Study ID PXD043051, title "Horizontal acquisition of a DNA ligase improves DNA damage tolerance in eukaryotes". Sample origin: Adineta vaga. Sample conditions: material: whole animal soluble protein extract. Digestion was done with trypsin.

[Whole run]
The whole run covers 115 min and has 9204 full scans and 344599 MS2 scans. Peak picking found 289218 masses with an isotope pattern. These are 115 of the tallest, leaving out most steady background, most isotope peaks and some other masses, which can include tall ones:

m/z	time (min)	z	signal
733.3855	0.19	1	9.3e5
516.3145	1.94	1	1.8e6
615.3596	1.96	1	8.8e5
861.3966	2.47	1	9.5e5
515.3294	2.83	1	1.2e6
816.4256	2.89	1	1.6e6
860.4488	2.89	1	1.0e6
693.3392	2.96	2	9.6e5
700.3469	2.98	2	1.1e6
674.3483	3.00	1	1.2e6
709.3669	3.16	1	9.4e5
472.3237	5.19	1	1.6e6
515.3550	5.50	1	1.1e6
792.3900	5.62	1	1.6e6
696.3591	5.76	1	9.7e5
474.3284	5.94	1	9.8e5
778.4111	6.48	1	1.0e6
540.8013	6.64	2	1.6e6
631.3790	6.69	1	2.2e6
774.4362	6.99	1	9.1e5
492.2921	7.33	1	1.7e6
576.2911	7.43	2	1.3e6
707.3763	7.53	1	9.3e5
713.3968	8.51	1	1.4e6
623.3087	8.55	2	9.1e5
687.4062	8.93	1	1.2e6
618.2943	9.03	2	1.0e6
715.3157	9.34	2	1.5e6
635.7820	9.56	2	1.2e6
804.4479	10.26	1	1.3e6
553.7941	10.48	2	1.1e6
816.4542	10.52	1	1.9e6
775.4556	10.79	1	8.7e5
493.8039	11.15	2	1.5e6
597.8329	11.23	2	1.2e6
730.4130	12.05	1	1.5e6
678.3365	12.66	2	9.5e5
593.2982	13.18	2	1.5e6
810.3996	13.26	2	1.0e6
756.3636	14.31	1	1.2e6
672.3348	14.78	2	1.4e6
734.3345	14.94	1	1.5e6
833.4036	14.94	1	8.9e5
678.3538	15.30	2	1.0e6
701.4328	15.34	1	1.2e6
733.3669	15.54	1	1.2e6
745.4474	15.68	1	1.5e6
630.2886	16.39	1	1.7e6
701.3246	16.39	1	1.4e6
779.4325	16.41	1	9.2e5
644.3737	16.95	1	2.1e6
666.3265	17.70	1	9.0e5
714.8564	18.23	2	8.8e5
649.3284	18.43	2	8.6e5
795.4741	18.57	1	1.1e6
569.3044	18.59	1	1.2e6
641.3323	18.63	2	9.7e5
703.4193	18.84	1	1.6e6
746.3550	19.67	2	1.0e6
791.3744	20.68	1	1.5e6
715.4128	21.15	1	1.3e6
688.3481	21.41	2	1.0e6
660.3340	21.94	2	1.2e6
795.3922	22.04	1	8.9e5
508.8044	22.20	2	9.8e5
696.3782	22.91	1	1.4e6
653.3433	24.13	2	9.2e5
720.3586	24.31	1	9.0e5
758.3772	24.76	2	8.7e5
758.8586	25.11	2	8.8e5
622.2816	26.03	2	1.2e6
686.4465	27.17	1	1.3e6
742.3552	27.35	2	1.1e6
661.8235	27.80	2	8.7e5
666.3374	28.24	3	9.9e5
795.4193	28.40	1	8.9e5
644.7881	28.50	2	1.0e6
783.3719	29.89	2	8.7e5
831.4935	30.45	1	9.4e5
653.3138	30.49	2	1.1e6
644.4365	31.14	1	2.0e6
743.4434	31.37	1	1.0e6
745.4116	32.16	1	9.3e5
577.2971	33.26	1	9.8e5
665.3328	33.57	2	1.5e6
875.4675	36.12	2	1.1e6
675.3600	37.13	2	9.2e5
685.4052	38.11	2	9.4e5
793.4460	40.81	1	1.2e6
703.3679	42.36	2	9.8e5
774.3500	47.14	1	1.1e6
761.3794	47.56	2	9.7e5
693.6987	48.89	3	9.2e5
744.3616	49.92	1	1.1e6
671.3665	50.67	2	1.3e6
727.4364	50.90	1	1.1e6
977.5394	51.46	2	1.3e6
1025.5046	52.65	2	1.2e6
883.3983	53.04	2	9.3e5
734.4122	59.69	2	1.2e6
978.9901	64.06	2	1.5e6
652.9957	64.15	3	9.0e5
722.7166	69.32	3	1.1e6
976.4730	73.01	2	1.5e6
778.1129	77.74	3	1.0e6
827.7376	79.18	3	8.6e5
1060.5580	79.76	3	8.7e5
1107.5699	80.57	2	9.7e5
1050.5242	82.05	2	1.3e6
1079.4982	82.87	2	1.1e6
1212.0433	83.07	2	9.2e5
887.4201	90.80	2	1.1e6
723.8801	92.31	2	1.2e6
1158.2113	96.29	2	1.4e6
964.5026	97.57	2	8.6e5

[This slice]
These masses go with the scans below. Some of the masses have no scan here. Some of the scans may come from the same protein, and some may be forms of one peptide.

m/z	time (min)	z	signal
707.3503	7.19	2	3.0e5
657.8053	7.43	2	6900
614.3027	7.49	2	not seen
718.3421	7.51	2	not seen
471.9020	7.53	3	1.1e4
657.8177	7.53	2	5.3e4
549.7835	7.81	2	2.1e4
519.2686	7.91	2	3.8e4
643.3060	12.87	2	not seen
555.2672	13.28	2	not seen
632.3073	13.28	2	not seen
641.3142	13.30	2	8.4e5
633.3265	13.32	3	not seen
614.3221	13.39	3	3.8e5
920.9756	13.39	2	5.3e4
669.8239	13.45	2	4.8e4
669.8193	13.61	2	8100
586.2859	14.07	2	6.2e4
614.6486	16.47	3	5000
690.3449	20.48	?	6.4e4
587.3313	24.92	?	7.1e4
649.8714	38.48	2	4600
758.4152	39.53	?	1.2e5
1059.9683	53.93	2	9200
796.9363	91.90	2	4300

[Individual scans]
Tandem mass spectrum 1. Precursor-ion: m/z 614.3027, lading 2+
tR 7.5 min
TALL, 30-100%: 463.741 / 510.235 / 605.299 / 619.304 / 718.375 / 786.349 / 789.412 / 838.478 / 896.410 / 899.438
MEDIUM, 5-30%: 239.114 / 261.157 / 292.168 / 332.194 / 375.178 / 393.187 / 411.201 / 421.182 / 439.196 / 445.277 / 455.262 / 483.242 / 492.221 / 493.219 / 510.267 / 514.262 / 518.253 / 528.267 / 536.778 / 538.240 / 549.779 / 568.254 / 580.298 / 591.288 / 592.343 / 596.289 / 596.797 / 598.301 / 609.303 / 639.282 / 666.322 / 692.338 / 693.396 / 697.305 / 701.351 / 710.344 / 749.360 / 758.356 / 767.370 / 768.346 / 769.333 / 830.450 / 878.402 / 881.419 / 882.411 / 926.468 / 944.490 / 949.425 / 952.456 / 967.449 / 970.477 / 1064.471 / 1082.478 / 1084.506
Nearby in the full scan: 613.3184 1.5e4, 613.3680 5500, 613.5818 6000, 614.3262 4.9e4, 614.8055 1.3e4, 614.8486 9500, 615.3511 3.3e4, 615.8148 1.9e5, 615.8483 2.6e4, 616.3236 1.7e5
Possible peptides:
1. EATHAVTGEANK (high)
Protein: DAGKc domain-containing protein (VCS650_LOCUS8526, A0A813YL86, Adineta steineri)
Ions assigned:
239.114,TH internal
261.157,y2+
332.194,y3+
375.178,b8-H2O++
411.201,a4+
421.182,b4-H2O+
439.196,b4+
463.741,y9++
492.221,b5-H2O+
510.235,b5+
514.262,y10++
518.253,y5+
549.779,y11++
591.288,b6-H2O+
605.299,prec-H2O++
609.303,b6+
619.304,y6+
692.338,b7-H2O+
701.351,y7-NH3+
710.344,b7+
718.375,y7+
749.360,b8-H2O+
767.370,b8+
789.412,y8+
878.402,b9-H2O+
896.410,b9+
926.468,y9+
949.425,b10-H2O+
967.449,b10+
1064.471,b11-NH3+

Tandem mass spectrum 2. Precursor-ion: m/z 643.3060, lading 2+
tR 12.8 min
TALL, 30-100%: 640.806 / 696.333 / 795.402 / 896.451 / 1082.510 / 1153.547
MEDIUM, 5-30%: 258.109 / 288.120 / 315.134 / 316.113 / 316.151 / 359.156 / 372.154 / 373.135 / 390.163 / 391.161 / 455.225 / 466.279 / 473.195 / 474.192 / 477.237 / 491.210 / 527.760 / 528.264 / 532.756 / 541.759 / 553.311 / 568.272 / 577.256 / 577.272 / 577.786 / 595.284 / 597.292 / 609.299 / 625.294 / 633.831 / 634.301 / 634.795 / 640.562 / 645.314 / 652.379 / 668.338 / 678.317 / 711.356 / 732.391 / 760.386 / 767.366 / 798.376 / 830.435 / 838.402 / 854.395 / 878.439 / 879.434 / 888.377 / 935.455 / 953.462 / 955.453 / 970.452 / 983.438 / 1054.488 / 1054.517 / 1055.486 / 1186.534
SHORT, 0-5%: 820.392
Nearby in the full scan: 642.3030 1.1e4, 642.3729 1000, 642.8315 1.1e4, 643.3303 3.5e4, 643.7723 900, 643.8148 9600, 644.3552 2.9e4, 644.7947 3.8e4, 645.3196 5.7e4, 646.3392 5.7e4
Possible peptides:
1. VSEATHAVTGEAN (high)
Protein: DAGKc domain-containing protein (VCS650_LOCUS8526, A0A813YL86, Adineta steineri)
Ions assigned:
258.109,GEA internal
288.120,SEA internal
315.134,y3-H2O+
316.113,y3-NH3+
316.151,b3+
359.156,TGEA internal
372.154,y4-H2O+
373.135,y4-NH3+
390.163,y4+
473.195,y5-H2O+
477.237,b10++
491.210,y5+
532.756,b11-H2O++
541.759,b11++
568.272,b12-H2O++
577.272,b12++
625.294,b6+
634.301,prec-H2O++
634.795,prec-NH3++
668.338,a7+
678.317,b7-H2O+
696.333,b7+
795.402,b8+
798.376,y8+
878.439,b9-H2O+
896.451,b9+
935.455,b10-H2O+
953.462,b10+
970.452,y10+
1054.517,a11+
1082.510,b11+
1153.547,b12+
1186.534,y12+

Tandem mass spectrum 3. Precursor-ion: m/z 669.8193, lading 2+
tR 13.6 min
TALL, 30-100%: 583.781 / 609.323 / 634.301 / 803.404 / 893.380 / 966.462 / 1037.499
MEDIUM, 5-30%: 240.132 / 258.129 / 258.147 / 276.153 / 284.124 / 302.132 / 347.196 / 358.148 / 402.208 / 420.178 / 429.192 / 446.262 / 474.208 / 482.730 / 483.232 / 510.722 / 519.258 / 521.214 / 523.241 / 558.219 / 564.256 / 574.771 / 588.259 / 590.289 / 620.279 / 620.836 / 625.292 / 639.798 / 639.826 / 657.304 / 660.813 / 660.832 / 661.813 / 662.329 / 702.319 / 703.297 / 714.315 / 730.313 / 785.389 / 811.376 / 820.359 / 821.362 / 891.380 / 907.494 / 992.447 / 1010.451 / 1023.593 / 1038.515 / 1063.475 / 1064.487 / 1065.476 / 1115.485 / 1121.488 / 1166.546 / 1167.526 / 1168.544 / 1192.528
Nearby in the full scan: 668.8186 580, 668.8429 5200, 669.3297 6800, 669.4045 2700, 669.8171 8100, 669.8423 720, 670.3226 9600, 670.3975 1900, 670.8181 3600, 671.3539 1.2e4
Possible peptides:
1. ATEAYH[Carbamidomethyl]YVAEK (fairly high)
Protein: DAGKc domain-containing protein (VCS650_LOCUS8526, A0A813YL86, Adineta steineri)
Ions assigned:
258.147,y2-H2O+
276.153,y2+
284.124,b3-H2O+
302.132,b3+
347.196,y3+
358.148,YH[Carbamidomethyl] internal
402.208,y6++
446.262,y4+
519.258,y8++
521.214,YH[Carbamidomethyl]Y internal
523.241,b9-H2O++
574.771,y9-H2O++
583.781,y9++
609.323,y5+
620.279,YH[Carbamidomethyl]YV internal
625.292,y10-H2O++
634.301,y10++
660.813,prec-H2O++
702.319,a6+
730.313,b6+
785.389,y6-H2O+
803.404,y6+
893.380,b7+
966.462,y7+
992.447,b8+
1037.499,y8+
1063.475,b9+
1166.546,y9+
1192.528,b10+

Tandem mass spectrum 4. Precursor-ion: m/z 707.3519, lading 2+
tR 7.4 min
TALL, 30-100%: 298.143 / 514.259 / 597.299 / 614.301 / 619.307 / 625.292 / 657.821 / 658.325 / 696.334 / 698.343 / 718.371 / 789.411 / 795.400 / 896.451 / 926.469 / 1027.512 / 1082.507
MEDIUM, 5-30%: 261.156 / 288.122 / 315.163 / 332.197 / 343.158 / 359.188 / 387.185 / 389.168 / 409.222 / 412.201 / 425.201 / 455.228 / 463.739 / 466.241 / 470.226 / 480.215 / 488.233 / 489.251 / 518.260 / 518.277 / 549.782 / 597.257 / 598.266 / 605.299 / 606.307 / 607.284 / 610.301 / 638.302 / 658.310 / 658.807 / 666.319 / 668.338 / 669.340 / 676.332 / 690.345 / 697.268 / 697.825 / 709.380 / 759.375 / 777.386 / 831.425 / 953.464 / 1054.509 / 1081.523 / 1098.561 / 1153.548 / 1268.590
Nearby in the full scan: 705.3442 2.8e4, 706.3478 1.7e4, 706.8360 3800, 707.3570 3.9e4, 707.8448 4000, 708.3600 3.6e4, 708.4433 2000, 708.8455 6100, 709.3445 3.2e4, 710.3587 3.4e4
Against scan 2, the neutral mass is about 128.09 Da heavier. Recurring here: that scan's b6+, b7+, b8+, b9+, b10+, b11+ and b12+. Shifted by that mass: that scan's y4+ to 518.260 (y5+ here), y5+ to 619.307 (y6+ here), y8+ to 926.469 (y9+ here), y10+ to 1098.561 (y11+ here).
Possible peptides:
1. VSEATHAVTGEANK (high)
Protein: DAGKc domain-containing protein (VCS650_LOCUS8526, A0A813YL86, Adineta steineri)
Ions assigned:
261.156,y2+
298.143,b3-H2O+
315.163,y3-NH3+
332.197,y3+
387.185,b4+
389.168,SEAT internal
409.222,THAV internal
455.228,y9-NH3++
463.739,y9++
470.226,b5-H2O+
488.233,b5+
514.259,y10++
518.260,y5+
549.782,y11++
597.299,a6+
605.299,y12-H2O++
607.284,b6-H2O+
614.301,y12++
619.307,y6+
625.292,b6+
657.821,y13++
658.325,y13++ M+1
668.338,a7+
696.334,b7+
698.343,prec-H2O++
718.371,y7+
777.386,b8-H2O+
789.411,y8+
795.400,b8+
896.451,b9+
926.469,y9+
953.464,b10+
1027.512,y10+
1081.523,y11-NH3+
1082.507,b11+
1098.561,y11+
1153.548,b12+

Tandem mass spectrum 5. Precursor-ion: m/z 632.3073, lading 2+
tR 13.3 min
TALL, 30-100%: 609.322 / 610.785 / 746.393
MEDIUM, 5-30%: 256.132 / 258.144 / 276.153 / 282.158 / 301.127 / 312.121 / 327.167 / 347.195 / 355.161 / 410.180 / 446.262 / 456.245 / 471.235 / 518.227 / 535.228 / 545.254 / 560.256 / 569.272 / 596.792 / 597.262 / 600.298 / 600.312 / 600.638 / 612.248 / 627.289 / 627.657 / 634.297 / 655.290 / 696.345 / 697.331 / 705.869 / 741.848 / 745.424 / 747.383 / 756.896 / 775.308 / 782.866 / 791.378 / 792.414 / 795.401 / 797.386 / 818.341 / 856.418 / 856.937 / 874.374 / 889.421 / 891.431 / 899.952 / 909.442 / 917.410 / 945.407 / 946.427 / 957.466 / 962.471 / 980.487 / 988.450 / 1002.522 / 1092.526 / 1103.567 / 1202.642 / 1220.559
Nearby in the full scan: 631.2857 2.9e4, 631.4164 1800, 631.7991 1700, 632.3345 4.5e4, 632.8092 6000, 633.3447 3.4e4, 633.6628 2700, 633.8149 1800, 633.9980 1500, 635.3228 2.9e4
Against scan 3, the neutral mass is about 75.02 Da lighter. Recurring here: that scan's y2+, y3+, y4+ and y5+. Moved by the same mass, divided by the ion's charge: scan 3's b6+ to 655.290, b7+ to 818.341, b8+ to 917.410, b9+ to 988.450, y10++ to 596.792.
Possible peptides:
1. AT[Dehydrated]EAYHYVAEK (low)
2. ATE[Dehydrated]AYHYVAEK (very low)
Too few site-determining ions to place the modification firmly.
Protein: DAGKc domain-containing protein (VCS650_LOCUS8526, A0A813YL86, Adineta steineri)
Ions assigned for the leading candidate:
256.132,a3+
258.144,y2-H2O+
276.153,y2+
327.167,a4+
347.195,y3+
355.161,b4+
446.262,y4+
471.235,HYVA internal
518.227,b5+
535.228,AYHY internal
596.792,y10++
609.322,y5+
627.289,a6+
655.290,b6+
746.393,y6+
818.341,b7+
889.421,a8+
891.431,y7-H2O+
909.442,y7+
917.410,b8+
962.471,y8-H2O+
980.487,y8+
988.450,b9+

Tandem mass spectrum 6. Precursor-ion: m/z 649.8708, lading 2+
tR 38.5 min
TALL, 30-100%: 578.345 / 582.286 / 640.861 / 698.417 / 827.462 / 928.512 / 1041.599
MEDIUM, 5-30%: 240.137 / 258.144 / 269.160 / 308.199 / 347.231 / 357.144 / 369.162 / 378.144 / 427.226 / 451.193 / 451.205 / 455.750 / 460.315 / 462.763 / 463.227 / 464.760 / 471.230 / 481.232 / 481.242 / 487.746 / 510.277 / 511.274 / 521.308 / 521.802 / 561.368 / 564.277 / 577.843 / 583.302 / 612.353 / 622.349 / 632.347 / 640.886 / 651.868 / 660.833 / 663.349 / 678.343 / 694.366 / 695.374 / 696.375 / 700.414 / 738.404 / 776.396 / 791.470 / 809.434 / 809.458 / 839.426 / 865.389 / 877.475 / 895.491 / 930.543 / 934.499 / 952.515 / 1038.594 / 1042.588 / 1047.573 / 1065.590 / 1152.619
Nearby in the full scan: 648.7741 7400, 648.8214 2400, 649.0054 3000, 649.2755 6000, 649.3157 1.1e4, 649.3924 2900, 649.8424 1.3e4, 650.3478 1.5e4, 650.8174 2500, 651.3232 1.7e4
Possible peptides:
1. GSLLTEHTLISK (high)
Protein: Adenylate cyclase type 9 (EDS130_LOCUS16186, A0A814IN97, Adineta ricciae)
Ions assigned:
240.137,b3-H2O+
258.144,b3+
347.231,y3+
455.750,y8-H2O++
460.315,y4+
464.760,y8++
481.242,LTEH internal
521.308,y9++
561.368,y5+
577.843,y10++
578.345,y10++ M+1
583.302,b6-H2O+
612.353,y11-H2O++
640.861,prec-H2O++
698.417,y6+
809.458,y7-H2O+
827.462,y7+
839.426,b8+
928.512,y8+
934.499,b9-H2O+
952.515,b9+
1041.599,y9+
1047.573,b10-H2O+
1065.590,b10+
1152.619,b11+

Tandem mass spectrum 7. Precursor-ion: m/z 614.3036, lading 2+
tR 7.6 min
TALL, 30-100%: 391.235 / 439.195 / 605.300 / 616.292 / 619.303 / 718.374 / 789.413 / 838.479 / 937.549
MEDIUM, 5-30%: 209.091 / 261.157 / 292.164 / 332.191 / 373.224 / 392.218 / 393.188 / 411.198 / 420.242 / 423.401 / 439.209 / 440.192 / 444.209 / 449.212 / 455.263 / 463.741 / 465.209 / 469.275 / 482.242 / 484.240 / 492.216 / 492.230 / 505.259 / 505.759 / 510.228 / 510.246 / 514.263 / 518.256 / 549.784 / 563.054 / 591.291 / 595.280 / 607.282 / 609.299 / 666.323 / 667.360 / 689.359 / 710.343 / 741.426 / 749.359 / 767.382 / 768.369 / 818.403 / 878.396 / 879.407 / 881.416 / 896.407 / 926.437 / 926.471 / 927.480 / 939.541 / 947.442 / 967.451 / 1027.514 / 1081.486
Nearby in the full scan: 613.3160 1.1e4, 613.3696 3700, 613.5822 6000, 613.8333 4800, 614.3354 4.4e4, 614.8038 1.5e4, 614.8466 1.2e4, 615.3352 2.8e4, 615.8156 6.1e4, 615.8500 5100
The same precursor as scan 1 and at about the same time. Shared peaks include scan 1's y5+, y6+, y7+, y8+, y9+, y9++, y10++ and y11++.
Possible peptides:
1. EATHAVTGEANK (high)
Protein: DAGKc domain-containing protein (VCS650_LOCUS8526, A0A813YL86, Adineta steineri)
Ions assigned:
261.157,y2+
332.191,y3+
411.198,a4+
439.195,b4+
444.209,y4-NH3+
463.741,y9++
492.216,b5-H2O+
505.259,y10-H2O++
505.759,y10-H2O++ M+1
510.228,b5+
514.263,y10++
518.256,y5+
549.784,y11++
591.291,b6-H2O+
605.300,prec-H2O++
609.299,b6+
619.303,y6+
710.343,b7+
718.374,y7+
749.359,b8-H2O+
767.382,b8+
789.413,y8+
878.396,b9-H2O+
879.407,b9-H2O+ M+1
896.407,b9+
926.471,y9+
967.451,b10+
1027.514,y10+
1081.486,b11+

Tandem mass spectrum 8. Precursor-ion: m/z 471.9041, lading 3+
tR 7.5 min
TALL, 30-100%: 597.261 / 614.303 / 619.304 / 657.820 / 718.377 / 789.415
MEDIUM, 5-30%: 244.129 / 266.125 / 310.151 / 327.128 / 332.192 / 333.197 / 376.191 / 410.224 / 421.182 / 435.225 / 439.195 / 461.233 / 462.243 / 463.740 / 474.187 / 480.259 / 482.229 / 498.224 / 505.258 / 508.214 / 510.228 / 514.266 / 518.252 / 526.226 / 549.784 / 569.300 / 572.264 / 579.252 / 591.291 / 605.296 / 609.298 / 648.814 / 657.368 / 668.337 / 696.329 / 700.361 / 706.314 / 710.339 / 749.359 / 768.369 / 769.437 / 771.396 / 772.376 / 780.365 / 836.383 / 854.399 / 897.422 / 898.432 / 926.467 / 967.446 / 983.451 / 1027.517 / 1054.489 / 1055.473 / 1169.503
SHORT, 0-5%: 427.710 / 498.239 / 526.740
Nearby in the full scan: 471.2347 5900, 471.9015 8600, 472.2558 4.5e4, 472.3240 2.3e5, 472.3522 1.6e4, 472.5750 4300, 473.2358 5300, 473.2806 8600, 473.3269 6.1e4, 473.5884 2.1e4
The same neutral mass as scan 4, at another charge and at about the same time. Recurring here: that scan's y8+, y9+, y9++, y10+, y10++, y11++, y12++ and y13++.
Possible peptides:
1. VSEATHAVTGEANK (high)
Protein: DAGKc domain-containing protein (VCS650_LOCUS8526, A0A813YL86, Adineta steineri)
Ions assigned:
244.129,y2-NH3+
310.151,y6++
332.192,y3+
439.195,EATH internal
461.233,y4+
463.740,y9++
505.258,y10-H2O++
514.266,y10++
518.252,y5+
549.784,y11++
605.296,y12-H2O++
614.303,y12++
619.304,y6+
648.814,y13-H2O++
657.820,y13++
668.337,a7+
696.329,b7+
700.361,y7-H2O+
718.377,y7+
771.396,y8-H2O+
772.376,y8-NH3+
789.415,y8+
926.467,y9+
1027.517,y10+

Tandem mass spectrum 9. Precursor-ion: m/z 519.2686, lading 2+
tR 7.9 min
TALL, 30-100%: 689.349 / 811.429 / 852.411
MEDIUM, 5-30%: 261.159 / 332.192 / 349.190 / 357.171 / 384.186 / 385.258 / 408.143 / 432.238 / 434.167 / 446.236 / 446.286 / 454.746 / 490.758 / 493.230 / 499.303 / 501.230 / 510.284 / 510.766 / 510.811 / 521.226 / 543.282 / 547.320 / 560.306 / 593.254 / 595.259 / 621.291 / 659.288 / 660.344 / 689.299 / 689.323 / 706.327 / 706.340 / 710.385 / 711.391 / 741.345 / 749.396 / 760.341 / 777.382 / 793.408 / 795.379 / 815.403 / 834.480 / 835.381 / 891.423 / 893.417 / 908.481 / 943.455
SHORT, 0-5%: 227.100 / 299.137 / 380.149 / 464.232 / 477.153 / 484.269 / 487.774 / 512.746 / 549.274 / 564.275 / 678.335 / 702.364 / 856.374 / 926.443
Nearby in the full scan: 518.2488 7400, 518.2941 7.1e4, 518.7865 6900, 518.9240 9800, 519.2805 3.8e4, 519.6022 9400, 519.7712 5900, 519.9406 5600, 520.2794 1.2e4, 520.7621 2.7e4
Possible peptides:
1. GKYEDLANK (high)
Protein: Uncharacterized protein (EDS130_LOCUS6677, A0A813UZZ7, Adineta ricciae)
Ions assigned:
261.159,y2+
332.192,y3+
349.190,b3+
408.143,YED internal
490.758,y8++
521.226,YEDL internal
543.282,y5-NH3+
560.306,y5+
593.254,b5+
689.323,b6-NH3+
689.349,y6+
706.340,b6+
760.341,b7-NH3+
777.382,b7+
835.381,y7-NH3+
852.411,y7+
891.423,b8+

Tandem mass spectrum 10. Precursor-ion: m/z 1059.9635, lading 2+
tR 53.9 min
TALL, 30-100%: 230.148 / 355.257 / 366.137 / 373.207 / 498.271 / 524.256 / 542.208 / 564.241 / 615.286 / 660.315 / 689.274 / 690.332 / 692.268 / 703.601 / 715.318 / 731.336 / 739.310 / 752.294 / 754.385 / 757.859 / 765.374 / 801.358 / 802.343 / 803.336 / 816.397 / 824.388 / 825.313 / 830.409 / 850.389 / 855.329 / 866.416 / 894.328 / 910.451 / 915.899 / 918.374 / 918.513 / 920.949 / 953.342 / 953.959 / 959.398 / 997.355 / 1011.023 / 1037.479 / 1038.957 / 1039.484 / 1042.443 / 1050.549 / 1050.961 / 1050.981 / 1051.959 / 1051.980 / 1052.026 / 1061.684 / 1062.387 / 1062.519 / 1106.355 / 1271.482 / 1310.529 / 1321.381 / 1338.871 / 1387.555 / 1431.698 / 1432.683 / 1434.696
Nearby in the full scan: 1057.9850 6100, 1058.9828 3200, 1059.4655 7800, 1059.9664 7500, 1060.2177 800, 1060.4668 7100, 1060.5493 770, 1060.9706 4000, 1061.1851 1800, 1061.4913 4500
Possible peptides:
1. IATLGDC[Carbamidomethyl]YYC[Carbamidomethyl]VSGC[Carbamidomethyl]PEPR selected as M+1 (low)
Protein: Adenylate cyclase type 9 (EDS130_LOCUS16186, A0A814IN97, Adineta ricciae), if the peptide is right
Ions assigned:
498.271,y4+
715.318,y6+
731.336,b7+
802.343,y7+
1050.961,prec-NH3++
1387.555,y11+

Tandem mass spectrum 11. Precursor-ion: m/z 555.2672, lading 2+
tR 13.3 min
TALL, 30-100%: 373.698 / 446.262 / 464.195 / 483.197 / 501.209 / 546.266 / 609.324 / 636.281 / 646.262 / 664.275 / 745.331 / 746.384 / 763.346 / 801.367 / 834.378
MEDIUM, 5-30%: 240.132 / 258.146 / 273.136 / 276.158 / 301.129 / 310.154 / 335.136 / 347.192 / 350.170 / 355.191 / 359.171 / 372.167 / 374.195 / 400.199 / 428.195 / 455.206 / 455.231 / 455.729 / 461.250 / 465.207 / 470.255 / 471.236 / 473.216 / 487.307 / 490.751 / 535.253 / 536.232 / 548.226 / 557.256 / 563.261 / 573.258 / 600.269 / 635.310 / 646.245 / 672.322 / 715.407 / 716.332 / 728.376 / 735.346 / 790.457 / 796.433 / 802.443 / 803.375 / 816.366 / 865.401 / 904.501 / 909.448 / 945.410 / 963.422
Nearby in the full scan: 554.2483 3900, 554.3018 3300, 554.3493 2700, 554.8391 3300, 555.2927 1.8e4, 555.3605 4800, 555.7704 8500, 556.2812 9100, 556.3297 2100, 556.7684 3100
Against scan 3, this peptide measures about 229.10 Da lighter. Recurring here: scan 3's y2+, y3+, y4+ and y5+. Moved by the same mass: scan 3's b6+ to 501.209 (b4+ here), b7+ to 664.275 (b5+ here), b8+ to 763.346 (b6+ here), b9+ to 834.378 (b7+ here), b10+ to 963.422 (b8+ here).
Possible peptides:
1. EAYHYVAEK (high)
Protein: DAGKc domain-containing protein (VCS650_LOCUS8526, A0A813YL86, Adineta steineri)
Ions assigned:
258.146,y2-H2O+
273.136,YH-CO internal
276.158,y2+
301.129,YH internal
347.192,y3+
372.167,AYH internal
373.698,y6++
400.199,HYV internal
446.262,y4+
455.231,y7++
464.195,YHY internal
471.236,HYVA internal
473.216,b8-H2O++
483.197,b4-H2O+
490.751,y8++
501.209,b4+
546.266,prec-H2O++
563.261,YHYV internal
609.324,y5+
636.281,a5+
646.262,b5-H2O+
664.275,b5+
728.376,y6-H2O+
735.346,a6+
745.331,b6-H2O+
746.384,y6+
763.346,b6+
816.366,b7-H2O+
834.378,b7+
909.448,y7+
945.410,b8-H2O+
963.422,b8+

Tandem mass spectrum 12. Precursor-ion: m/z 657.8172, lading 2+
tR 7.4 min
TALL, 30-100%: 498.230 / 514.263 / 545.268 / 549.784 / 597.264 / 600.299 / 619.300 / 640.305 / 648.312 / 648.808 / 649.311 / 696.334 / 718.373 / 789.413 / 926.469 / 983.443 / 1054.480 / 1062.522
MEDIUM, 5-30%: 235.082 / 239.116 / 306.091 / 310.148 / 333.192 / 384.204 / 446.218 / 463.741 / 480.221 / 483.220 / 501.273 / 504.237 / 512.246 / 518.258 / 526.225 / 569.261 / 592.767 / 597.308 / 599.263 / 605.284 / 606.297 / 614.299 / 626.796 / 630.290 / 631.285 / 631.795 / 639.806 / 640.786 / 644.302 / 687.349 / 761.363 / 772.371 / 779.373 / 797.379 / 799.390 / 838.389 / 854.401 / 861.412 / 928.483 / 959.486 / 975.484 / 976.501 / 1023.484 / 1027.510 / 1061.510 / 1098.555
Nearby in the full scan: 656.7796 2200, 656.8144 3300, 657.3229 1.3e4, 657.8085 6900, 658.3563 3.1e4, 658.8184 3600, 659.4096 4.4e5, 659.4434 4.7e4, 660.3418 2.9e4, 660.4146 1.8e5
Against scan 7, this peptide measures about 87.03 Da heavier. The peaks in common include that scan's y6+, y7+, y8+, y9+, y9++, y10+, y10++ and y11++. Moved by the same mass: that scan's b4+ to 526.225 (b5+ here), b5+ to 597.264 (b6+ here), b6+ to 696.334 (b7+ here), b7+ to 797.379 (b8+ here), b8+ to 854.401 (b9+ here).
Possible peptides:
1. SEATHAVTGEANK (high)
Protein: DAGKc domain-containing protein (VCS650_LOCUS8526, A0A813YL86, Adineta steineri)
Ions assigned:
239.116,TH internal
463.741,y9++
483.220,b10-H2O++
498.230,a5+
514.263,y10++
518.258,y5+
526.225,b5+
549.784,y11++
597.264,b6+
614.299,y12++
619.300,y6+
648.808,prec-H2O++
649.311,prec-NH3++
696.334,b7+
718.373,y7+
779.373,b8-H2O+
789.413,y8+
797.379,b8+
854.401,b9+
926.469,y9+
983.443,b10+
1027.510,y10+
1054.480,b11+
1098.555,y11+

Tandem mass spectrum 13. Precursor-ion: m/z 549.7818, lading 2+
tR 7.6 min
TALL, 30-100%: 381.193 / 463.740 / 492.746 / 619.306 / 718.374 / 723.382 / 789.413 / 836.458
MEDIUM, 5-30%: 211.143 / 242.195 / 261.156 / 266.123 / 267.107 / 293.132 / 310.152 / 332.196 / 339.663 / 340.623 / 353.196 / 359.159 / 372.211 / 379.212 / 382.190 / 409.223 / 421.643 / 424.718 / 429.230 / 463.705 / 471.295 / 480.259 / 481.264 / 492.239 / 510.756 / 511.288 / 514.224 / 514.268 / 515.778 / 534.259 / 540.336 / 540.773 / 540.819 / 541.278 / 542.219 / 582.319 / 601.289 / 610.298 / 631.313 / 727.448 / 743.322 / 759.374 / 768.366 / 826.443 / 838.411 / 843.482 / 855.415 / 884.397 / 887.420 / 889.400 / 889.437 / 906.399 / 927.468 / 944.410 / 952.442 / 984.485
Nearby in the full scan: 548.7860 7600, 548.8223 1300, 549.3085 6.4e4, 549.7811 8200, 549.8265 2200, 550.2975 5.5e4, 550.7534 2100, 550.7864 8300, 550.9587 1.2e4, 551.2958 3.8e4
Compared with scan 1, the neutral mass is about 129.04 Da lighter. Shared peaks include that scan's y2+, y3+, y6+, y7+, y8+, y9++ and y10++. Moved by the same mass: scan 1's b4+ to 310.152 (b3+ here), b5+ to 381.193 (b4+ here), b6+ to 480.259 (b5+ here), b10+ to 838.411 (b9+ here).
Possible peptides:
1. ATHAVTGEANK (high)
Protein: DAGKc domain-containing protein (VCS650_LOCUS8526, A0A813YL86, Adineta steineri)
Ions assigned:
261.156,y2+
310.152,b3+
332.196,y3+
353.196,a4+
359.159,TGEA internal
381.193,b4+
409.223,THAV internal
463.740,y9++
480.259,b5+
514.268,y10++
540.773,prec-H2O++
541.278,prec-H2O++ M+1
601.289,y6-H2O+
619.306,y6+
718.374,y7+
789.413,y8+
838.411,b9+
952.442,b10+

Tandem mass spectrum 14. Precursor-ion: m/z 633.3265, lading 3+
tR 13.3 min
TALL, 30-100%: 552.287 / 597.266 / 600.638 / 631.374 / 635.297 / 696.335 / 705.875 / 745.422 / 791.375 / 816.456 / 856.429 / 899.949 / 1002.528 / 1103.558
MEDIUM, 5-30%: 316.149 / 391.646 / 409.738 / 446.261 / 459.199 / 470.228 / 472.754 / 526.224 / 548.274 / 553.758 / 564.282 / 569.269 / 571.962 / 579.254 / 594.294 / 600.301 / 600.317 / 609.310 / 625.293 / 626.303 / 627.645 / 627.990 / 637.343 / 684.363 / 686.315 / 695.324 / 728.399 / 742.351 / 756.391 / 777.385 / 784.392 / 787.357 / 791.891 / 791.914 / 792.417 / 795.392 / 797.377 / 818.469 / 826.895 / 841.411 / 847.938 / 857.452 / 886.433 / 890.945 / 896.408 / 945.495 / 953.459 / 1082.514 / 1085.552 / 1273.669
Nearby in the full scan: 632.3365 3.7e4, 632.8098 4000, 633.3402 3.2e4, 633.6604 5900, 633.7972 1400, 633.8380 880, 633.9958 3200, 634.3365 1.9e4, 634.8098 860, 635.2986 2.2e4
Against scan 8, the neutral mass is about 484.27 Da heavier. Shared peaks include scan 8's b7+. Shifted by that mass, divided by the ion's charge: that scan's y3+ to 816.456 (y7+ here), y4+ to 945.495 (y8+ here), y5+ to 1002.528 (y9+ here), y6+ to 1103.558 (y10+ here), y6++ to 552.287 (y10++ here).
Possible peptides:
1. VSEATHAVTGEANK[Carbamidomethyl]EVAK (fairly high)
Protein: DAGKc domain-containing protein (VCS650_LOCUS8526, A0A813YL86, Adineta steineri)
Ions assigned:
316.149,b3+
446.261,y4+
470.228,b5-H2O+
552.287,y10++
600.301,y17+++
625.293,b6+
627.645,prec-NH3+++
631.374,y5+
637.343,y12++
696.335,b7+
705.875,y13++
728.399,y6-NH3+
745.422,y6+
756.391,y14++
777.385,b8-H2O+
791.375,b15++
791.914,y15++
792.417,y15++ M+1
795.392,b8+
816.456,y7+
856.429,y16++
890.945,y17-H2O++
899.949,y17++
945.495,y8+
953.459,b10+
1002.528,y9+
1082.514,b11+
1085.552,y10-H2O+
1103.558,y10+
1273.669,y12+

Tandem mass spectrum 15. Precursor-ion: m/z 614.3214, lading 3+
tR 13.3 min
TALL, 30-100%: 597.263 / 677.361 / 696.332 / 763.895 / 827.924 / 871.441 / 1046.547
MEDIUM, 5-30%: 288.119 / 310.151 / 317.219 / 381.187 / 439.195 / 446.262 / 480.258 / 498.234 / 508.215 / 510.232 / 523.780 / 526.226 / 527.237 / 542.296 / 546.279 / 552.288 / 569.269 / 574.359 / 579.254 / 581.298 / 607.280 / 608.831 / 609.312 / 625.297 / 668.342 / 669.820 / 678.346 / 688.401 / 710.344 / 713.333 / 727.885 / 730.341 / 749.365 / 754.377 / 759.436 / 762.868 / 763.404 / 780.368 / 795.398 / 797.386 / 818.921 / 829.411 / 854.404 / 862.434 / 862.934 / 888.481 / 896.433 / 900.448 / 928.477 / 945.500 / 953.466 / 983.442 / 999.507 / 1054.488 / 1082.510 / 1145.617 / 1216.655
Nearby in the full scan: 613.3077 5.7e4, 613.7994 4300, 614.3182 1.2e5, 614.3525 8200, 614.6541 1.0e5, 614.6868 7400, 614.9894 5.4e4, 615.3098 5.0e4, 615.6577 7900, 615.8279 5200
Against scan 14, this peptide measures about 57.02 Da lighter. Recurring here: scan 14's b6+, b7+, b8+, b10+, b11+ and y4+. Moved by the same mass, divided by the ion's charge: scan 14's b15++ to 762.868, y5+ to 574.359, y6+ to 688.401, y7+ to 759.436, y8+ to 888.481.
Possible peptides:
1. VSEATHAVTGEANKEVAK (high)
Protein: DAGKc domain-containing protein (VCS650_LOCUS8526, A0A813YL86, Adineta steineri)
Ions assigned:
288.119,SEA internal
310.151,ATH internal
317.219,y3+
381.187,ATHA internal
439.195,EATH internal
446.262,y4+
523.780,y10++
552.288,y16+++
574.359,y5+
581.298,y17+++
607.280,b6-H2O+
608.831,y12++
625.297,b6+
668.342,a7+
677.361,y13++
688.401,y6+
696.332,b7+
727.885,y14++
759.436,y7+
762.868,b15++
763.404,y15++
795.398,b8+
818.921,y16-H2O++
827.924,y16++
862.434,y17-H2O++
862.934,y17-NH3++
871.441,y17++
888.481,y8+
928.477,y9-NH3+
945.500,y9+
953.466,b10+
1046.547,y10+
1082.510,b11+
1145.617,y11+
1216.655,y12+

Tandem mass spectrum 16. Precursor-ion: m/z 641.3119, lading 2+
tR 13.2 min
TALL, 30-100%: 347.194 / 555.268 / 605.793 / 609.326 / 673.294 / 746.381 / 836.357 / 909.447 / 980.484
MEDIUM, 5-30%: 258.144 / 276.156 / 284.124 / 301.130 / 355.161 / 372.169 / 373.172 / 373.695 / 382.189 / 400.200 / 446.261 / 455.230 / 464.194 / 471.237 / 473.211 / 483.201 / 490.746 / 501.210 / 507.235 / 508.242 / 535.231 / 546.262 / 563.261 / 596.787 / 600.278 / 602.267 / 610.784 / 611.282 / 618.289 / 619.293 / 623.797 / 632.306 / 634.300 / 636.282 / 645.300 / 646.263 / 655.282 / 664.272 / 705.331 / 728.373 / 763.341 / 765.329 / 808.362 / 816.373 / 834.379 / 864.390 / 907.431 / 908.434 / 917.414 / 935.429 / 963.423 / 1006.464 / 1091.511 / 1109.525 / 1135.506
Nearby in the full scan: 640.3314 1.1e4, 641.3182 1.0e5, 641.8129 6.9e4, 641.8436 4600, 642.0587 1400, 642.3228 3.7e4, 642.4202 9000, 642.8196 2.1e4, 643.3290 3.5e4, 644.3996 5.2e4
Compared with scan 3, the neutral mass is about 57.01 Da lighter. The peaks in common include scan 3's y2+, y3+, y4+ and y5+. Shifted by that mass: that scan's b6+ to 673.294, b7+ to 836.357, b8+ to 935.429, b9+ to 1006.464, b10+ to 1135.506.
Possible peptides:
1. ATEAYHYVAEK (high)
Protein: DAGKc domain-containing protein (VCS650_LOCUS8526, A0A813YL86, Adineta steineri)
Ions assigned:
258.144,y2-H2O+
276.156,y2+
284.124,b3-H2O+
301.130,YH internal
347.194,y3+
355.161,b4-H2O+
372.169,AYH internal
373.172,b4+
373.695,y6++
400.200,HYV internal
446.261,y4+
455.230,y7++
464.194,YHY internal
471.237,HYVA internal
490.746,y8++
501.210,EAYH internal
535.231,AYHY internal
546.262,y9-H2O++
555.268,y9++
563.261,YHYV internal
596.787,y10-H2O++
605.793,y10++
609.326,y5+
632.306,prec-H2O++
645.300,a6+
655.282,b6-H2O+
673.294,b6+
728.373,y6-H2O+
746.381,y6+
808.362,a7+
836.357,b7+
907.431,a8+
908.434,a8+ M+1
909.447,y7+
917.414,b8-H2O+
935.429,b8+
980.484,y8+
1006.464,b9+
1091.511,y9-H2O+
1109.525,y9+
1135.506,b10+

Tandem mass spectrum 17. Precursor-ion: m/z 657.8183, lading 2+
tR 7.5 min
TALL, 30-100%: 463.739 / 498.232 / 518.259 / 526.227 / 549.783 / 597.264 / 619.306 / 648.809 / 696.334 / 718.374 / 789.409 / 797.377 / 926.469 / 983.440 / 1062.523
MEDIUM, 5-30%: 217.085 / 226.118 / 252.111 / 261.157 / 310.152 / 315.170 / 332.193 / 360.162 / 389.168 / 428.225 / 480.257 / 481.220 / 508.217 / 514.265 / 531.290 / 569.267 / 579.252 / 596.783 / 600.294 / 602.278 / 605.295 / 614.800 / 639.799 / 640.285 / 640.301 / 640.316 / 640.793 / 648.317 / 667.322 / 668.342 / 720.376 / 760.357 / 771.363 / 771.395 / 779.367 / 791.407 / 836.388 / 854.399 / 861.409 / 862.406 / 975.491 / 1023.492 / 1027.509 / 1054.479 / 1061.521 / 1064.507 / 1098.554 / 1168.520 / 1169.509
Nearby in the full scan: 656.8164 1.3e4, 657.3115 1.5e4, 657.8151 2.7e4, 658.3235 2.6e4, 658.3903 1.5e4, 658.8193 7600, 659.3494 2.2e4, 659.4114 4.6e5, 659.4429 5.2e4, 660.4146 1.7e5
The same precursor as scan 12 and at about the same time. Shared peaks include that scan's y7+, y8+, y9+, y9++, y10+, y10++, y11+ and y11++.
Possible peptides:
1. SEATHAVTGEANK (high)
Protein: DAGKc domain-containing protein (VCS650_LOCUS8526, A0A813YL86, Adineta steineri)
Ions assigned:
217.085,b2+
261.157,y2+
310.152,y6++
315.170,y3-NH3+
332.193,y3+
389.168,b4+
463.739,y9++
498.232,a5+
508.217,b5-H2O+
514.265,y10++
518.259,y5+
526.227,b5+
549.783,y11++
569.267,a6+
579.252,b6-H2O+
597.264,b6+
602.278,y6-NH3+
605.295,y12-H2O++
619.306,y6+
648.809,prec-H2O++
668.342,a7+
696.334,b7+
718.374,y7+
771.395,y8-H2O+
779.367,b8-H2O+
789.409,y8+
797.377,b8+
836.388,b9-H2O+
854.399,b9+
926.469,y9+
983.440,b10+
1027.509,y10+
1054.479,b11+
1098.554,y11+
1168.520,b12+

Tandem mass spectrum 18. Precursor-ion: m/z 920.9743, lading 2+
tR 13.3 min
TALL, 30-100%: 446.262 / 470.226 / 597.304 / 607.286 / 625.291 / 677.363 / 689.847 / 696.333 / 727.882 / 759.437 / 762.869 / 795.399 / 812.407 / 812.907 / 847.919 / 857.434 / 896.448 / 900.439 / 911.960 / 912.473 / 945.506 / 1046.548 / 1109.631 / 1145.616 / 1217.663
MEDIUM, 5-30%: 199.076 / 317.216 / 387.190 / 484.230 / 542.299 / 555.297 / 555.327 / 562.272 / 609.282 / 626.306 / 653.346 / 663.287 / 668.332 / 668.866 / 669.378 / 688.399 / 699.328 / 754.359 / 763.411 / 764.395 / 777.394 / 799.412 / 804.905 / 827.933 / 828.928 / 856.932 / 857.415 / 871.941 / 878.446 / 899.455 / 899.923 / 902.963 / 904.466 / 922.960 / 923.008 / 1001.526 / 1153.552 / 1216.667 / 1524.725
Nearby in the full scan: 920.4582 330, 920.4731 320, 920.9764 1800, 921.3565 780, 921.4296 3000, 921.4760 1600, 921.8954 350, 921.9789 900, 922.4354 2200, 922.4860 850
The same neutral mass as scan 15, in a different charge state and at about the same time. Shared peaks include that scan's y9+, y10+, y11+, y12+, y13++, y14++, y15++ and y16++.
Possible peptides:
1. VSEATHAVTGEANKEVAK (high)
Protein: DAGKc domain-containing protein (VCS650_LOCUS8526, A0A813YL86, Adineta steineri)
Ions assigned:
317.216,y3+
387.190,b4+
446.262,y4+
470.226,b5-H2O+
597.304,a6+
607.286,b6-H2O+
625.291,b6+
668.332,a7+
677.363,y13++
688.399,y6+
696.333,b7+
727.882,y14++
754.359,b15-NH3++
759.437,y7+
762.869,b15++
763.411,y15++
777.394,b8-H2O+
795.399,b8+
812.407,b16++
812.907,b16++ M+1
827.933,y16++
847.919,b17++
878.446,b9-H2O+
896.448,b9+
911.960,prec-H2O++
912.473,prec-NH3++
945.506,y9+
1046.548,y10+
1145.616,y11+
1153.552,b12+
1216.667,y12+
1524.725,b15+

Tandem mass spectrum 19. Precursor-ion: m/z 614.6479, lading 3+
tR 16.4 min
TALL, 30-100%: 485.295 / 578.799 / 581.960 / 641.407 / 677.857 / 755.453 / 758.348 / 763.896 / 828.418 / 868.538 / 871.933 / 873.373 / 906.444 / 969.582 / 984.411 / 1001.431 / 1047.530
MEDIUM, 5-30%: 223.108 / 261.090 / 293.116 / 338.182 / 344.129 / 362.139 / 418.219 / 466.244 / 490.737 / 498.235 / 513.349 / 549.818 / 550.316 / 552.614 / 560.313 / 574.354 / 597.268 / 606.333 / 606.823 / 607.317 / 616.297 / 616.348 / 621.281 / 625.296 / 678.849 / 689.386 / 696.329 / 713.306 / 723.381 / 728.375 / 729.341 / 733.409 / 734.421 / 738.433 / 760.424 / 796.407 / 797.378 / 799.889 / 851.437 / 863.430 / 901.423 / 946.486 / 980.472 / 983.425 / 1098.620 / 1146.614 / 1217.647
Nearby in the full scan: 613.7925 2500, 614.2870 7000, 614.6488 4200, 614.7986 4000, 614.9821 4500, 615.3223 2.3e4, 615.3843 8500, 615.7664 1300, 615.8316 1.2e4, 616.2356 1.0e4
Against scan 15, the neutral mass is about 0.98 Da heavier. Recurring here: scan 15's b6+, b7+ and y5+. Shifted by that mass: that scan's y6+ to 689.386, y7+ to 760.424, y9+ to 946.486, y10+ to 1047.530, y11+ to 1146.614.
Possible peptides:
1. VSEATHAVTGEAN[Deamidated]KEVAK (high)
Protein: DAGKc domain-containing protein (VCS650_LOCUS8526, A0A813YL86, Adineta steineri)
Ions assigned:
552.614,y16+++
574.354,y5+
625.296,b6+
677.857,y13++
689.386,y6+
696.329,b7+
728.375,y14++
760.424,y7+
763.896,y15++
828.418,y16++
863.430,y17-NH3++
871.933,y17++
946.486,y9+
1047.530,y10+
1146.614,y11+
1217.647,y12+

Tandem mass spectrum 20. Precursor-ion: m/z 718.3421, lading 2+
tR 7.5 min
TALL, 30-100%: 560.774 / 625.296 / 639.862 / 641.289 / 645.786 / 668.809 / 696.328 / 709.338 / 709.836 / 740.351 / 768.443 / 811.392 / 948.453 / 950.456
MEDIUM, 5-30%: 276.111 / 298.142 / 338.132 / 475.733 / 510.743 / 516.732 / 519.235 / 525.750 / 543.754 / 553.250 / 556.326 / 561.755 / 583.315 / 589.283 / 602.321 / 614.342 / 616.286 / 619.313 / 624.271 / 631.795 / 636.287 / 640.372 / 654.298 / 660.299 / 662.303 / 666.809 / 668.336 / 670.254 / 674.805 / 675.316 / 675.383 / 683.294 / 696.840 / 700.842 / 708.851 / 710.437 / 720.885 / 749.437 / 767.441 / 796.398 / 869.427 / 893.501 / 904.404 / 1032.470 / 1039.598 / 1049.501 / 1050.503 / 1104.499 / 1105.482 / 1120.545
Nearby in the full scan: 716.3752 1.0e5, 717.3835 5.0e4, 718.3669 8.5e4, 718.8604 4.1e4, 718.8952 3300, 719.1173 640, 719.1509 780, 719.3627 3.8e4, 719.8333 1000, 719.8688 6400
Compared with scan 8, the neutral mass is about 21.98 Da heavier. Shared peaks include that scan's b7+. Moved by the same mass: that scan's y6+ to 641.289, y7+ to 740.351, y8+ to 811.392, y9+ to 948.453, y10+ to 1049.501.
Possible peptides:
1. VSEATHAVTGEANK plus a sodium ion in place of a proton (+21.982 Da), site not determined (fairly high)
Protein: DAGKc domain-containing protein (VCS650_LOCUS8526, A0A813YL86, Adineta steineri)
Ions assigned:
298.142,b3-H2O+
543.754,b11-H2O++
560.774,y11++
616.286,y12-H2O++
624.271,y6-NH3+
625.296,b6+
636.287,b13-H2O++
641.289,y6+
660.299,y13-NH3++
668.336,a7+
668.809,y13++
696.328,b7+
709.338,prec-H2O++
709.836,prec-NH3++
740.351,y7+
811.392,y8+
948.453,y9+
1032.470,y10-NH3+
1049.501,y10+
1050.503,y10+ M+1
1104.499,b11+
1120.545,y11+

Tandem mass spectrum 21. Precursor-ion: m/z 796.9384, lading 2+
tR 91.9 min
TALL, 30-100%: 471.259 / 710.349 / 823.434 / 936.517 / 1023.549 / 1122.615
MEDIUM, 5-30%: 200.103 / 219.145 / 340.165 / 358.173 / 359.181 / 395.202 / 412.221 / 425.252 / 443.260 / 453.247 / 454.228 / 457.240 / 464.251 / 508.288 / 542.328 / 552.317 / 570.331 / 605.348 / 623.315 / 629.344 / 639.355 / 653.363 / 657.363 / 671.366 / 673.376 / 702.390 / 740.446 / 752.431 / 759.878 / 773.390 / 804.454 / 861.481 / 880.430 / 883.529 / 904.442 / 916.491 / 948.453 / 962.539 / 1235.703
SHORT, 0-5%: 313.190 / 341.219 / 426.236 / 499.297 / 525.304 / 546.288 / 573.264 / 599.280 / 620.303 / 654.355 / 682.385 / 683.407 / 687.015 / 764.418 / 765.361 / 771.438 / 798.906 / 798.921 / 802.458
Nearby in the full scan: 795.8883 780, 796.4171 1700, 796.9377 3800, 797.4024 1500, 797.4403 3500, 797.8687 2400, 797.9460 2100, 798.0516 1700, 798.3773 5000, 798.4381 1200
Possible peptides:
1. SAAQLVSLLSDLYGR (high)
Protein: Adenylate cyclase type 9 (EDS130_LOCUS16186, A0A814IN97, Adineta ricciae)
Ions assigned:
200.103,AQ internal
313.190,AQL internal
340.165,b4-H2O+
341.219,QLV internal
358.173,b4+
395.202,y3+
412.221,y7++
443.260,a5+
453.247,b5-H2O+
454.228,b5-NH3+
471.259,b5+
508.288,y4+
542.328,a6+
552.317,b6-H2O+
570.331,b6+
623.315,y5+
639.355,b7-H2O+
657.363,b7+
673.376,y12-H2O++
682.385,y12++
710.349,y6+
752.431,b8-H2O+
823.434,y7+
883.529,b9+
936.517,y8+
1023.549,y9+
1122.615,y10+
1235.703,y11+

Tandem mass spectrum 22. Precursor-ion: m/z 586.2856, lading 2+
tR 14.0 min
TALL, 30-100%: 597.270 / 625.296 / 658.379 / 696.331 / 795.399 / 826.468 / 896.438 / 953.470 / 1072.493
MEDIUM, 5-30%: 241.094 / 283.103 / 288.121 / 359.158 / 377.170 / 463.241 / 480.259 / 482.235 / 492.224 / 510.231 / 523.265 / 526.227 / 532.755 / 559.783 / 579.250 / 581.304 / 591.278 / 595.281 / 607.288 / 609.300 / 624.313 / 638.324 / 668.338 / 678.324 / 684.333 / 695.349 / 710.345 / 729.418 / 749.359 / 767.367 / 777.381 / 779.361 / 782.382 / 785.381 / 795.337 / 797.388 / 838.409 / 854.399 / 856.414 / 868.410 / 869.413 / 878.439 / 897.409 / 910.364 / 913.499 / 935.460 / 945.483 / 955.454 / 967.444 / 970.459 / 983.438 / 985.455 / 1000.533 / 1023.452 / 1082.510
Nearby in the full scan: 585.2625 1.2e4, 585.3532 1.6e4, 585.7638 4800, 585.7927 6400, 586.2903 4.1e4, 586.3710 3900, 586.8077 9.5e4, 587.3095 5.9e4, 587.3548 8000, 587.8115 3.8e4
Compared with scan 2, the neutral mass is about 114.04 Da lighter. Shared peaks include that scan's b6+, b7+, b8+, b9+, b10+ and b11+. Moved by the same mass: that scan's y5+ to 377.170 (y4+ here), y8+ to 684.333 (y7+ here), y10+ to 856.414 (y9+ here), y12+ to 1072.493 (y11+ here).
Possible peptides:
1. VSEATHAVTGEA (high)
Protein: DAGKc domain-containing protein (VCS650_LOCUS8526, A0A813YL86, Adineta steineri)
Ions assigned:
288.121,SEA internal
359.158,y4-H2O+
377.170,y4+
532.755,b11-H2O++
607.288,b6-H2O+
625.296,b6+
668.338,a7+
678.324,b7-H2O+
684.333,y7+
696.331,b7+
767.367,y8-H2O+
777.381,b8-H2O+
785.381,y8+
795.399,b8+
838.409,y9-H2O+
856.414,y9+
878.439,b9-H2O+
896.438,b9+
935.460,b10-H2O+
953.470,b10+
967.444,y10-H2O+
985.455,y10+
1072.493,y11+
1082.510,b11+

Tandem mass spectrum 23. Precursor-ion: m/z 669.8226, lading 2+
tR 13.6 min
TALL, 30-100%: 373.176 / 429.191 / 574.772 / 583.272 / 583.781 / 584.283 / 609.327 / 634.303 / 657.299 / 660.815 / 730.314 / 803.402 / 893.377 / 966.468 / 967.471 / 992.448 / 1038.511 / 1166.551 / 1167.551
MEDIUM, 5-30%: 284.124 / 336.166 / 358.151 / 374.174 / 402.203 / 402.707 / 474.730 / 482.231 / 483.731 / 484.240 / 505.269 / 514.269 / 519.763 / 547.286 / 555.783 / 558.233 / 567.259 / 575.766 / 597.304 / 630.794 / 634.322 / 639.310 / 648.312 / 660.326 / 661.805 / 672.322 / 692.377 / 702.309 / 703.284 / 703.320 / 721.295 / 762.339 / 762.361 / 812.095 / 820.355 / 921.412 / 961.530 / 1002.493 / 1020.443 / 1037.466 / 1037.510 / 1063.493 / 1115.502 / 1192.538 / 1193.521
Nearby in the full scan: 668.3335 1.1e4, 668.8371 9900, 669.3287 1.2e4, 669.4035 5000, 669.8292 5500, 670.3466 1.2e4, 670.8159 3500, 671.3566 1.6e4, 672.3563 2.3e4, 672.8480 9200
Same precursor as scan 3 and at about the same time. Recurring here: scan 3's y5+, y6+, y6++, y7+, y8+, y9+, y9++ and y10++.
Possible peptides:
1. ATEAYH[Carbamidomethyl]YVAEK (fairly high)
Protein: DAGKc domain-containing protein (VCS650_LOCUS8526, A0A813YL86, Adineta steineri)
Ions assigned:
284.124,b3-H2O+
358.151,YH[Carbamidomethyl] internal
373.176,b4+
402.203,y6++
429.191,AYH[Carbamidomethyl] internal
474.730,y7-H2O++
483.731,y7++
558.233,EAYH[Carbamidomethyl] internal
574.772,y9-H2O++
583.781,y9++
609.327,y5+
634.303,y10++
660.815,prec-H2O++
730.314,b6+
803.402,y6+
893.377,b7+
966.468,y7+
967.471,y7+ M+1
992.448,b8+
1037.510,y8+
1038.511,y8+ M+1
1063.493,b9+
1166.551,y9+
1192.538,b10+

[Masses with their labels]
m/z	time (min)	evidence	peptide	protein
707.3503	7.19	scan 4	VSEATHAVTGEANK	DAGKc domain-containing protein (A0A813YL86)
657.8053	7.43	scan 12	SEATHAVTGEANK	DAGKc domain-containing protein (A0A813YL86)
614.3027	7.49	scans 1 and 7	EATHAVTGEANK	DAGKc domain-containing protein (A0A813YL86)
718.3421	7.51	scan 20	VSEATHAVTGEANK with a sodium ion in place of a proton (+21.982 Da) (unlocalised)	DAGKc domain-containing protein (A0A813YL86)
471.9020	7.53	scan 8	VSEATHAVTGEANK	DAGKc domain-containing protein (A0A813YL86)
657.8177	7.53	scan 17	SEATHAVTGEANK	DAGKc domain-containing protein (A0A813YL86)
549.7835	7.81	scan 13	ATHAVTGEANK	DAGKc domain-containing protein (A0A813YL86)
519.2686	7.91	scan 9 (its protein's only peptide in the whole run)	GKYEDLANK	Uncharacterized protein (A0A813UZZ7) (rests on one peptide)
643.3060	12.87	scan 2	VSEATHAVTGEAN	DAGKc domain-containing protein (A0A813YL86)
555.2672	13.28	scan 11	EAYHYVAEK	DAGKc domain-containing protein (A0A813YL86)
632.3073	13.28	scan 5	AT[Dehydrated]EAYHYVAEK (site uncertain)	DAGKc domain-containing protein (A0A813YL86)
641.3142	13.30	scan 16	ATEAYHYVAEK	DAGKc domain-containing protein (A0A813YL86)
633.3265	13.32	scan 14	VSEATHAVTGEANK[Carbamidomethyl]EVAK	DAGKc domain-containing protein (A0A813YL86)
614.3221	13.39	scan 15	VSEATHAVTGEANKEVAK	DAGKc domain-containing protein (A0A813YL86)
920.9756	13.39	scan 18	VSEATHAVTGEANKEVAK	DAGKc domain-containing protein (A0A813YL86)
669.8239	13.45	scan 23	ATEAYH[Carbamidomethyl]YVAEK	DAGKc domain-containing protein (A0A813YL86)
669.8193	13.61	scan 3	ATEAYH[Carbamidomethyl]YVAEK	DAGKc domain-containing protein (A0A813YL86)
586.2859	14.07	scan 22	VSEATHAVTGEA	DAGKc domain-containing protein (A0A813YL86)
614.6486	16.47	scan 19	VSEATHAVTGEAN[Deamidated]KEVAK	DAGKc domain-containing protein (A0A813YL86)
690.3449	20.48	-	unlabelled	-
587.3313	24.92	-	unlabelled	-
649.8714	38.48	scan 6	GSLLTEHTLISK	Adenylate cyclase type 9 (A0A814IN97)
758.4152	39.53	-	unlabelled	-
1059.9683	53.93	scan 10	IATLGDC[Carbamidomethyl]YYC[Carbamidomethyl]VSGC[Carbamidomethyl]PEPR selected as M+1 (uncertain)	Adenylate cyclase type 9 (A0A814IN97), if the peptide is right
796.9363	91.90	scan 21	SAAQLVSLLSDLYGR	Adenylate cyclase type 9 (A0A814IN97)

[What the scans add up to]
- Scans 1, 2, 3, 4, 5, 7, 8, 11, 12, 13, 14, 15, 16, 17, 18, 19, 20, 22 and 23: 9 peptides of DAGKc domain-containing protein (VCS650_LOCUS8526, A0A813YL86, Adineta steineri). These scans cover residues 282-310 of its 347 residues.
- Scans 6 and 21: 2 peptides of Adenylate cyclase type 9 (EDS130_LOCUS16186, A0A814IN97, Adineta ricciae). These scans cover residues 212-223 and 295-309 of its 979 residues. Scan 10 may belong here too.